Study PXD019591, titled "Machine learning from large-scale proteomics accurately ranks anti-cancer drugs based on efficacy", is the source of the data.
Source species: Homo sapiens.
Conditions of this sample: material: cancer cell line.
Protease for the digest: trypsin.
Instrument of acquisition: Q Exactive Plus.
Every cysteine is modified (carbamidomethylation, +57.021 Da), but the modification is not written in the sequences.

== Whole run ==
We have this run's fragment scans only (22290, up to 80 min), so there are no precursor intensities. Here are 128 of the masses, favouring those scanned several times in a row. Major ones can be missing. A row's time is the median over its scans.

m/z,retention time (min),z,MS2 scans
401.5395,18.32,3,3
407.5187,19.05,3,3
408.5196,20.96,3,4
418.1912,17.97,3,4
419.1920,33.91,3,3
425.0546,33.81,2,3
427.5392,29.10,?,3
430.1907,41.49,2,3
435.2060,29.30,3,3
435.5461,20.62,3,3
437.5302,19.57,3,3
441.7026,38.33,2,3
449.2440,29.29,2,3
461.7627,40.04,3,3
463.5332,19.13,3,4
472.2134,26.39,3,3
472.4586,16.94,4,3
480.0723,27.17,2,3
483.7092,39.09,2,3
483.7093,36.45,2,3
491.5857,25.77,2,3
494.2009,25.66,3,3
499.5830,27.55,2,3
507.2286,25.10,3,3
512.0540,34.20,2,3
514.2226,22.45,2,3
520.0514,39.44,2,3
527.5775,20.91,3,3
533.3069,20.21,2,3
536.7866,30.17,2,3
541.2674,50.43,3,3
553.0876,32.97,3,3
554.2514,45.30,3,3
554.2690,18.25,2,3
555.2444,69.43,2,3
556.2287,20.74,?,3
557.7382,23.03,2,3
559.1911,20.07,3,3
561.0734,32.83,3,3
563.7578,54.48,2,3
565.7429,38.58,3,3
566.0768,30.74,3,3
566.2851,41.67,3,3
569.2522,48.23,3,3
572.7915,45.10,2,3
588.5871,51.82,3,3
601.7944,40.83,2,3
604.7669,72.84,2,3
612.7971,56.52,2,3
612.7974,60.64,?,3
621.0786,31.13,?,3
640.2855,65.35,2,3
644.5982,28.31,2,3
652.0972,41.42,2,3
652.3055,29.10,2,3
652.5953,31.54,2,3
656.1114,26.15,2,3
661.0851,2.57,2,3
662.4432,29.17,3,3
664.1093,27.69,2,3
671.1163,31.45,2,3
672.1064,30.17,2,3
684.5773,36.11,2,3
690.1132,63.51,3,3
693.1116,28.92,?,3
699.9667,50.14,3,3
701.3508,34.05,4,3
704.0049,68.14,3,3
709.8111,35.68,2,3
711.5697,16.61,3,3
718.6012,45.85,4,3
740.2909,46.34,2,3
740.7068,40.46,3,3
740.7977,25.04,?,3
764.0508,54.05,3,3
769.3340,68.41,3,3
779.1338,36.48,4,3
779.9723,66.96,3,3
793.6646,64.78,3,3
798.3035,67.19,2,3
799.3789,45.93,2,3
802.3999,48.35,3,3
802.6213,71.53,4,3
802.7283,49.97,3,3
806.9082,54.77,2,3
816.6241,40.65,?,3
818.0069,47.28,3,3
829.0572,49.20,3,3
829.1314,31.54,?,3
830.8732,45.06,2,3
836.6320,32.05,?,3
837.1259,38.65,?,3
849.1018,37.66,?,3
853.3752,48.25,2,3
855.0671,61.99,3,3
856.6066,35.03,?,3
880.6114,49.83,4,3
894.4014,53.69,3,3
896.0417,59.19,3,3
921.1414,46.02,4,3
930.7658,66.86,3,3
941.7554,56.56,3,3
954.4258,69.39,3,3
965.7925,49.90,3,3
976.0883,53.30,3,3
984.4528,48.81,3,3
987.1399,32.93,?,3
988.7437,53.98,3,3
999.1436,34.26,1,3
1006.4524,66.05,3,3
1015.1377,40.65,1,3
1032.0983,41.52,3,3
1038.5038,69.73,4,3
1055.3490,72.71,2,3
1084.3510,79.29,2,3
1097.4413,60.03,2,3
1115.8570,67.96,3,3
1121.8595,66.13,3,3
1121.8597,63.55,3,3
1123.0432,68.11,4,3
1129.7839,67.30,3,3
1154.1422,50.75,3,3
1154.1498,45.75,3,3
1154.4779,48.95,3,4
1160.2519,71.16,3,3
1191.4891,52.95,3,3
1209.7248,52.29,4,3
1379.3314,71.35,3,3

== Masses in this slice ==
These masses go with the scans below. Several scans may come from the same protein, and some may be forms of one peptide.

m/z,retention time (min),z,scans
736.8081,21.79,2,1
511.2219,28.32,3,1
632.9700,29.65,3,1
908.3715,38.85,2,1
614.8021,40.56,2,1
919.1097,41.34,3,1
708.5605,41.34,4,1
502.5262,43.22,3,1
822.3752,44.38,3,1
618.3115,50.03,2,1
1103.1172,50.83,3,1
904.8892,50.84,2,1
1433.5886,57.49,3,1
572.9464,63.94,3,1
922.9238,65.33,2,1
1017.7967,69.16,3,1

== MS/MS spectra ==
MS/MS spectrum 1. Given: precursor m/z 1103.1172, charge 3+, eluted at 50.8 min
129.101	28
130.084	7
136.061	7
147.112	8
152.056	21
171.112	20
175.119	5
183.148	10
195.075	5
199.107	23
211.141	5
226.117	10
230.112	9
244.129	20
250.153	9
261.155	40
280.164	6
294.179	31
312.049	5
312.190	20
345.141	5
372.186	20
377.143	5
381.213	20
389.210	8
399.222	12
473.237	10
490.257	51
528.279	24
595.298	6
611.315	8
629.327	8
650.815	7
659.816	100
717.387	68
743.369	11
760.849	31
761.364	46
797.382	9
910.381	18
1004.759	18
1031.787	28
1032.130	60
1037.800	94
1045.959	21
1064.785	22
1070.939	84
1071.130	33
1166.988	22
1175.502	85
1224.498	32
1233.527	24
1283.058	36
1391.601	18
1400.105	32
Assignment: TPLSFTNPLHS[Phospho]DDS[Phospho]DSDERNSDGAVTQNK
Reliability: 0.80
What each peak is:
- y1-H2O, 129.101
- y1, 147.112
- a2, 171.112
- internal PL-CO, 183.148
- b2, 199.107
- internal PL, 211.141
- internal TQ, 230.112
- y2-NH3, 244.129
- y2, 261.155
- b3-H2O, 294.179
- b3, 312.190
- y3-NH3, 372.186
- b4-H2O, 381.213
- y3, 389.210
- b4, 399.222
- y4-NH3, 473.237
- y4, 490.257
- b5-H2O, 528.279
- y11++, 595.298
- b6-H2O, 629.327
- y12-H2O++, 650.815
- y12++, 659.816
- y7, 717.387
- b7-H2O, 743.369
- y14++, 760.849
- y17-H3PO4++, 910.381

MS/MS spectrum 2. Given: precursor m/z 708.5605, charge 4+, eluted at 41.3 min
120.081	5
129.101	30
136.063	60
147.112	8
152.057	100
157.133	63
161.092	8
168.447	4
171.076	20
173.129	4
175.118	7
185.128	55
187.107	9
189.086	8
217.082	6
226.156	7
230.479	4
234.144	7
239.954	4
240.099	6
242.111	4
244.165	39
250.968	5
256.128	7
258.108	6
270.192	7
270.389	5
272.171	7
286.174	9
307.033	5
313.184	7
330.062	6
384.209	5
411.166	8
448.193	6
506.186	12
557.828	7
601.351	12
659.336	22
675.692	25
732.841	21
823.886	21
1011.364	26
Assignment: LATSSASSQSHTFISSVESECHSS[Phospho]PK
Reliability: 0.55
What each peak is:
- imm F, 120.081
- y1-H2O, 129.101
- y1, 147.112
- a2, 157.133
- b2, 185.128
- y2-H2O, 226.156
- y2, 244.165
- b3, 286.174
- y3-H3PO4, 313.184
- y3, 411.166
- y8++, 506.186
- y8, 1011.364

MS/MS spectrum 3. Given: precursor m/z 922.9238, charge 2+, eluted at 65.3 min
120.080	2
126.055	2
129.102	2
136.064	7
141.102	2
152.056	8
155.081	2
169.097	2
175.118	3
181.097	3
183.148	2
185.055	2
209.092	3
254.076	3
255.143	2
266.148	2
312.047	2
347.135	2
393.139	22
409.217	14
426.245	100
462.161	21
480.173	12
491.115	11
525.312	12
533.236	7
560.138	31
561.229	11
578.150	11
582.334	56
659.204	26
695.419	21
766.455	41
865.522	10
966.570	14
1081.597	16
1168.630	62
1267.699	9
Assignment: [Gln->pyro-Glu]-QPS[Phospho]DSVSDTVALGVPGPR
Reliability: 0.99
What each peak is:
- internal PG, 155.081
- y1, 175.118
- a2, 181.097
- b2, 209.092
- y2-NH3, 255.143
- b4-H3PO4, 393.139
- y4-NH3, 409.217
- y4, 426.245
- b5-H3PO4, 480.173
- b4, 491.115
- y5, 525.312
- b5-H2O, 560.138
- b5, 578.150
- y6, 582.334
- b6-H2O, 659.204
- y7, 695.419
- y8, 766.455
- y9, 865.522
- y10, 966.570
- y11, 1081.597
- y12, 1168.630
- y13, 1267.699

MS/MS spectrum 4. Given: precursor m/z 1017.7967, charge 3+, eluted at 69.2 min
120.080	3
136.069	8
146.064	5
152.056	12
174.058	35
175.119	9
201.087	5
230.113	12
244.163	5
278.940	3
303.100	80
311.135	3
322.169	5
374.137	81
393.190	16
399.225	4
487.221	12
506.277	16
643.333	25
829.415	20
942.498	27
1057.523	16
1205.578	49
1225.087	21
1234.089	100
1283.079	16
Assignment: [Acetyl]-MEALGPGGDRAS[Phospho]PASSTSSLDLWHLSMR
Reliability: 0.40
Could also be: [Acetyl]-MEALGPGGDRASPASSTS[Phospho]SLDLWHLSMR 0.10; [Acetyl]-MEALGPGGDRASPASS[Phospho]TSSLDLWHLSMR 0.10; [Acetyl]-MEALGPGGDRASPAS[Phospho]STSSLDLWHLSMR 0.10
The doubt is over which residue is modified.
What each peak is for the first candidate:
- a1, 146.064
- b1, 174.058
- y1, 175.119
- internal EA, 201.087
- b2, 303.100
- y5++, 322.169
- b3, 374.137
- y3, 393.190
- b4, 487.221
- y4, 506.277
- y5, 643.333
- y6, 829.415
- y7, 942.498
- y8, 1057.523
- y23-H3PO4++, 1205.578
- y24-H3PO4++, 1234.089
- y24++, 1283.079

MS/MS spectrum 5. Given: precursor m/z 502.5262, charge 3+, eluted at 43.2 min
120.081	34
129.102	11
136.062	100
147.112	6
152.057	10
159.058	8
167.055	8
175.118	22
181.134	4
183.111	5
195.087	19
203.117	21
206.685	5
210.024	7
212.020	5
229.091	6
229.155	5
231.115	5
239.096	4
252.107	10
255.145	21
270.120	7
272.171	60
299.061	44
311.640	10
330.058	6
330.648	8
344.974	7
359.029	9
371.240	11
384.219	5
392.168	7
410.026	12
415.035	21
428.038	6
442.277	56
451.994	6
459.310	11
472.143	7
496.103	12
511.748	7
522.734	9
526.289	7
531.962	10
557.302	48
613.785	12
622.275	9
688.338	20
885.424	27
Assignment: T[Phospho]FGHNT[Phospho]MDAVPR
Reliability: 0.99
What each peak is:
- imm F, 120.081
- y1, 175.118
- internal GH, 195.087
- b2-H3PO4, 231.115
- internal HN, 252.107
- y2-NH3, 255.145
- b5-H3PO4++, 270.120
- y2, 272.171
- y3, 371.240
- y4, 442.277
- y9-H3PO4++, 511.748
- y5, 557.302
- y11-H3PO4++, 613.785
- y6, 688.338
- y8-H3PO4, 885.424

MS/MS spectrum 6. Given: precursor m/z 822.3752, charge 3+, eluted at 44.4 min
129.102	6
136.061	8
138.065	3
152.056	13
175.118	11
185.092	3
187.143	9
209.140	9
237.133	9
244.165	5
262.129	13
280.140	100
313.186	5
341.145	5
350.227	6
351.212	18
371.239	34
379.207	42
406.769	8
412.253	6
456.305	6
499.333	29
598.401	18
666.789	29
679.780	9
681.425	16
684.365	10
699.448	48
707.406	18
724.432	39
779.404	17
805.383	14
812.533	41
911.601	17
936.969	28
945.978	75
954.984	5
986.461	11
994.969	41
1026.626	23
Assignment: AAHVPENS[Phospho]DT[Phospho]EQDVLTVKPVR
Reliability: 0.99
What each peak is:
- y1, 175.118
- internal HV-CO, 209.140
- internal HV, 237.133
- b3-H2O, 262.129
- b3, 280.140
- internal PEN, 341.145
- y6++, 350.227
- a4, 351.212
- y3, 371.239
- b4, 379.207
- y7++, 406.769
- y8++, 456.305
- y4, 499.333
- y5, 598.401
- y6, 699.448
- y7, 812.533
- y8, 911.601
- y17-H3PO4++, 994.969
- y9, 1026.626

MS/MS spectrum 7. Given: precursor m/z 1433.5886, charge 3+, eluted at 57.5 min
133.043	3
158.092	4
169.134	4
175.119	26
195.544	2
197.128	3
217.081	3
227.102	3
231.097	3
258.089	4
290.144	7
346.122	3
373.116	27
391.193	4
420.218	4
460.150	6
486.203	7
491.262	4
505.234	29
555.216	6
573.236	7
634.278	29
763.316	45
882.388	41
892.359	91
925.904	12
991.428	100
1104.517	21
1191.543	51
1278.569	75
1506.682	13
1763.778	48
Assignment: not identified

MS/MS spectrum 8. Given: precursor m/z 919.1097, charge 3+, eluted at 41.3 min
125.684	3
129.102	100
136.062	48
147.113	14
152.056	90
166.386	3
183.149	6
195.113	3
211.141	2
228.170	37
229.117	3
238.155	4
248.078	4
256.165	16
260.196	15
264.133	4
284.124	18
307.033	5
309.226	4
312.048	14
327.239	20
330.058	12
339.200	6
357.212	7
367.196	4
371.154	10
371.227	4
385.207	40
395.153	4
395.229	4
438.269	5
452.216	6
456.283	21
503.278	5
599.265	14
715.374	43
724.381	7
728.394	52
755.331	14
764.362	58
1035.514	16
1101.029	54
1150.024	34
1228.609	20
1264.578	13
Assignment: VKVEPADSVESSPPSITHS[Phospho]PQNELK
Reliability: 0.80
Could also be: VKVEPADSVESSPPSIT[Phospho]HSPQNELK 0.10
The doubt is over which residue is modified.
What each peak is for the first candidate:
- y1-H2O, 129.102
- y1, 147.113
- b2-NH3, 211.141
- b2, 228.170
- y2, 260.196
- internal PAD, 284.124
- b3-H2O, 309.226
- b3, 327.239
- internal KVE-H2O, 339.200
- internal KVE, 357.212
- internal PADS, 371.154
- y3-H2O, 371.227
- internal PPSI, 395.229
- b4-H2O, 438.269
- b4, 456.283
- y4, 503.278
- internal PADSVE, 599.265
- y13-H3PO4++, 715.374
- y6, 728.394
- y13++, 764.362
- y9-H3PO4, 1035.514
- b12, 1228.609
- y23++, 1264.578

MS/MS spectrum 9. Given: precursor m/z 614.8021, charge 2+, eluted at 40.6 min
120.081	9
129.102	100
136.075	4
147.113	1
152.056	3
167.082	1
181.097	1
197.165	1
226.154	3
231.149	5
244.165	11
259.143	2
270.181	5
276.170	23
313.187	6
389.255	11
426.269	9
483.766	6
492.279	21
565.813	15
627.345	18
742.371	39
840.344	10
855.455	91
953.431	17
Assignment: FKIDSNIS[Phospho]PK
Reliability: 0.98
What each peak is:
- imm F, 120.081
- y1-H2O, 129.102
- y1, 147.113
- y2-H2O, 226.154
- y2, 244.165
- b2-NH3, 259.143
- b2, 276.170
- y3-H3PO4, 313.187
- b3, 389.255
- y4-H3PO4, 426.269
- y9-H3PO4++, 492.279
- p-H3PO4++, 565.813
- y6-H3PO4, 627.345
- y7-H3PO4, 742.371
- y7, 840.344
- y8-H3PO4, 855.455
- y8, 953.431

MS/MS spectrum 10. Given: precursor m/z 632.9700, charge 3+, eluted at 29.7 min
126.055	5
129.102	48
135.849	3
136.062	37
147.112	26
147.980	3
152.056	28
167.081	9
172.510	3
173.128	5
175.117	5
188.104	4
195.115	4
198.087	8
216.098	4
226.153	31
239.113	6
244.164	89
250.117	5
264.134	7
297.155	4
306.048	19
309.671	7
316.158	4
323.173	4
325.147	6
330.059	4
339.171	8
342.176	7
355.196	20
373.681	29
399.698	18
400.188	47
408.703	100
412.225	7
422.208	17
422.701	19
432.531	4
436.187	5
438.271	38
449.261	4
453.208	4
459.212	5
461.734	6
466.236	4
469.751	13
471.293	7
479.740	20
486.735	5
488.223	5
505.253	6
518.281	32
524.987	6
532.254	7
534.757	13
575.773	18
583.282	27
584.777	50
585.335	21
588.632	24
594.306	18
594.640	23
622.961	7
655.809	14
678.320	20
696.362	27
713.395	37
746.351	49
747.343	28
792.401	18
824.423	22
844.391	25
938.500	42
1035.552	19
Assignment: QSLTHQS[Phospho]PPQQNVQPK
Reliability: 0.85
Could also be: QSLT[Phospho]HQSPPQQNVQPK 0.10
The doubt is over which residue is modified.
What each peak is for the first candidate:
- y1-H2O, 129.102
- y1, 147.112
- a2, 188.104
- b2-H2O, 198.087
- b2, 216.098
- y2-H2O, 226.153
- y2, 244.164
- b6-H2O++, 339.171
- internal QNV, 342.176
- y3-NH3, 355.196
- b4-H2O, 412.225
- y8++, 469.751
- y4, 471.293
- b9-H3PO4++, 479.740
- y9++, 518.281
- y5, 585.335
- b6-NH3, 678.320
- y6-NH3, 696.362
- y6, 713.395
- y7-NH3, 824.423
- y8, 938.500
- y9, 1035.552

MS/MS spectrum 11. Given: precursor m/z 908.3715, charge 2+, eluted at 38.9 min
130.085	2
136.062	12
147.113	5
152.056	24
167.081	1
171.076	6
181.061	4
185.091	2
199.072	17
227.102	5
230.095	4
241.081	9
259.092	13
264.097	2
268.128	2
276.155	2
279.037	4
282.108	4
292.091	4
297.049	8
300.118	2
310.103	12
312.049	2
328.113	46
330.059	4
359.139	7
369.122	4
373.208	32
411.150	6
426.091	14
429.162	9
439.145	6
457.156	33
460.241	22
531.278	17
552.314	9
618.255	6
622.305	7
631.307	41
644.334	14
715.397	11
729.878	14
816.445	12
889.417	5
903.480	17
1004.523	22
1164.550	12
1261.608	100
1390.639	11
Assignment: S[Phospho]EEEPCTSTAIASPEK
Reliability: 0.99
What each peak is:
- y1-NH3, 130.085
- y1, 147.113
- internal SP-H2O, 167.081
- internal SP, 185.091
- b2-H3PO4, 199.072
- internal EP, 227.102
- internal EE-H2O, 241.081
- internal EE, 259.092
- y2, 276.155
- b2-H2O, 279.037
- b2, 297.049
- b3-H3PO4, 328.113
- internal PCT, 359.139
- y3, 373.208
- b3, 426.091
- b4-H3PO4, 457.156
- y4, 460.241
- y5, 531.278
- internal PCTSTA, 618.255
- y12-H2O++, 622.305
- y12++, 631.307
- y7, 715.397
- y8, 816.445
- y9, 903.480
- y10, 1004.523
- y11, 1164.550
- y12, 1261.608
- y13, 1390.639

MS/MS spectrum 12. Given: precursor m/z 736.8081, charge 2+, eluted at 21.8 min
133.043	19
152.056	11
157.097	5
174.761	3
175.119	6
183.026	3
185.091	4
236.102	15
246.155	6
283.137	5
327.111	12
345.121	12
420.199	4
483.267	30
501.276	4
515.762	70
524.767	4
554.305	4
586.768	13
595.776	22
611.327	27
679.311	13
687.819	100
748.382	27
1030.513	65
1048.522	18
Assignment: SPCPGQHGAPAS[Phospho]AR
Reliability: 0.99
What each peak is:
- imm C(cam), 133.043
- a2, 157.097
- y1, 175.119
- b2, 185.091
- y2, 246.155
- internal PGQ, 283.137
- b3-H2O, 327.111
- b3, 345.121
- internal PGQH, 420.199
- y5-H3PO4, 483.267
- y11-H3PO4++, 515.762
- y6-H3PO4, 554.305
- y12-H3PO4++, 595.776
- y7-H3PO4, 611.327
- p-H3PO4++, 687.819
- y8-H3PO4, 748.382
- y11-H3PO4, 1030.513

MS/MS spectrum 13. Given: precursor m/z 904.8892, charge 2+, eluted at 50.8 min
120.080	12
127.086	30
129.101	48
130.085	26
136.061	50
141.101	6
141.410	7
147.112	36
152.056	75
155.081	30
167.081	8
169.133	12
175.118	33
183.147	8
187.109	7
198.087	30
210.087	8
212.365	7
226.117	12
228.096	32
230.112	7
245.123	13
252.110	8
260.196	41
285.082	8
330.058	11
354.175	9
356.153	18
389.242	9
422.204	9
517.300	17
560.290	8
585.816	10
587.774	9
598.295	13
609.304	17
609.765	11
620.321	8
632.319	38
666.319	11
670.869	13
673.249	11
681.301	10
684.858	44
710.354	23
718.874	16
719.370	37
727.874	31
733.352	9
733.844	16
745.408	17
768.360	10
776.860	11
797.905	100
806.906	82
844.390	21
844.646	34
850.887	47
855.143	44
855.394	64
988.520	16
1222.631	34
Assignment: SAS[Phospho]QSS[Phospho]LDKLDQELK
Reliability: 0.35
Could also be: SASQS[Phospho]S[Phospho]LDKLDQELK 0.35; SAS[Phospho]QS[Phospho]SLDKLDQELK 0.15; S[Phospho]ASQSS[Phospho]LDKLDQELK 0.05
The doubt is over which residue is modified.
What each peak is for the first candidate:
- y1-H2O, 129.101
- y1-NH3, 130.085
- y1, 147.112
- b3-H3PO4, 228.096
- y2, 260.196
- b4-H3PO4, 356.153
- y3, 389.242
- y4, 517.300
- y10-H3PO4++, 585.816
- y5, 632.319
- y12-H2O++, 733.352
- y12-NH3++, 733.844
- y6, 745.408
- y13-H3PO4++, 776.860
- y8, 988.520

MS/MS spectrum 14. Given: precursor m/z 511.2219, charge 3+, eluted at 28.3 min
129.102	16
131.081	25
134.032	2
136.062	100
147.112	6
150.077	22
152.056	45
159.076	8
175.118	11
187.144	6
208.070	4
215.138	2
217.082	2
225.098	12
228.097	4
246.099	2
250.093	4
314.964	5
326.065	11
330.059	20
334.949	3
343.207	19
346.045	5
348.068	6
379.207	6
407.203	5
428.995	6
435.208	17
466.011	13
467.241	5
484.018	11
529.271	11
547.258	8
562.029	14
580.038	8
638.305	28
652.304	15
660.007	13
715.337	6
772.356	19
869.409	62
Assignment: SAS[Phospho]LSHPGGEGEPAR
Reliability: 0.90
Could also be: SASLS[Phospho]HPGGEGEPAR 0.05
The doubt is over which residue is modified.
What each peak is for the first candidate:
- a2, 131.081
- b2, 159.076
- y1, 175.118
- b3-H3PO4, 228.097
- y3, 343.207
- y9++, 435.208
- y5, 529.271
- y11++, 547.258
- y13-H3PO4++, 638.305
- y7, 715.337
- y8, 772.356
- y9, 869.409

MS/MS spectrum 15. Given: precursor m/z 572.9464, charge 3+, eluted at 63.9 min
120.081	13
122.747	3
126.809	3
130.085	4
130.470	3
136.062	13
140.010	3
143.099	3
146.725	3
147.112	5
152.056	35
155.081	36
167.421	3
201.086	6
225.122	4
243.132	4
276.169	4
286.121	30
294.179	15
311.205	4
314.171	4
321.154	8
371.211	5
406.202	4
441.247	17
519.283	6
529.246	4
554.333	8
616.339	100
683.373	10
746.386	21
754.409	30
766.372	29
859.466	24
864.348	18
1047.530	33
Assignment: AGS[Phospho]LKDPDVAELFFK
Reliability: 0.99
What each peak is:
- imm F, 120.081
- y1-NH3, 130.085
- y1, 147.112
- y2-H2O, 276.169
- y2, 294.179
- internal AEL, 314.171
- y3, 441.247
- y4, 554.333
- y5, 683.373
- y6, 754.409
- b8-H3PO4, 766.372
- b8, 864.348

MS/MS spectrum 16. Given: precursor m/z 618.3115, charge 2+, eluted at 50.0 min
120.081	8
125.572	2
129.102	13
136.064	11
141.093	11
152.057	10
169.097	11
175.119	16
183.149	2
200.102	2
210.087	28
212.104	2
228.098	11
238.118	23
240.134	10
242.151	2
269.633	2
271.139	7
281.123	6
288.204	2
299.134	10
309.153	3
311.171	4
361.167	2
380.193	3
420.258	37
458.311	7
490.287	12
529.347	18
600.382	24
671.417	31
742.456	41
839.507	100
Assignment: ASS[Phospho]APAAAAGLLR
Reliability: 0.80
Could also be: AS[Phospho]SAPAAAAGLLR 0.15
The doubt is over which residue is modified.
What each peak is for the first candidate:
- internal AP, 169.097
- y1, 175.119
- internal AAG, 200.102
- b3-H3PO4, 228.098
- internal APA, 240.134
- internal AGL, 242.151
- internal AAAG, 271.139
- y2, 288.204
- b4-H3PO4, 299.134
- internal APAA, 311.171
- y9++, 420.258
- y4, 458.311
- y11-H3PO4++, 490.287
- y5, 529.347
- y6, 600.382
- y7, 671.417
- y8, 742.456
- y9, 839.507

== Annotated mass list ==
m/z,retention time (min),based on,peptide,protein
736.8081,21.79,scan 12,SPCPGQHGAPAS[Phospho]AR,TMC8
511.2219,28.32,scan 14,SAS[Phospho]LSHPGGEGEPAR (site uncertain),SHROOM1
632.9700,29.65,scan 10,QSLTHQS[Phospho]PPQQNVQPK (site uncertain),BRD4
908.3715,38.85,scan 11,S[Phospho]EEEPCTSTAIASPEK,NOP58
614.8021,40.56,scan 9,FKIDSNIS[Phospho]PK,ESF1
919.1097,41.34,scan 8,VKVEPADSVESSPPSITHS[Phospho]PQNELK (site uncertain),ZNF800
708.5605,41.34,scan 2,LATSSASSQSHTFISSVESECHSS[Phospho]PK (uncertain),"MASTL, if the peptide is right"
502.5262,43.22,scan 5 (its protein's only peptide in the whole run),T[Phospho]FGHNT[Phospho]MDAVPR,SLC12A2 (rests on one peptide)
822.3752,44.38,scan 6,AAHVPENS[Phospho]DT[Phospho]EQDVLTVKPVR,ZNF106
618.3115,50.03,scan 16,ASS[Phospho]APAAAAGLLR (site uncertain),MAP3K1
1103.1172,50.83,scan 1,TPLSFTNPLHS[Phospho]DDS[Phospho]DSDERNSDGAVTQNK (uncertain),"PTPN12, if the peptide is right"
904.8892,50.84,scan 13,SAS[Phospho]QSS[Phospho]LDKLDQELK (site uncertain),SPAG9
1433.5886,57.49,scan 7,unknown,-
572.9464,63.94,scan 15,AGS[Phospho]LKDPDVAELFFK,TAOK2 (or a close relative)
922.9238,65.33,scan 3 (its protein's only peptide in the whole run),[Gln->pyro-Glu]-QPS[Phospho]DSVSDTVALGVPGPR,PACS2 (rests on one peptide)
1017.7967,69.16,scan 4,[Acetyl]-MEALGPGGDRAS[Phospho]PASSTSSLDLWHLSMR (only a guess),"SHROOM1, if the peptide is right"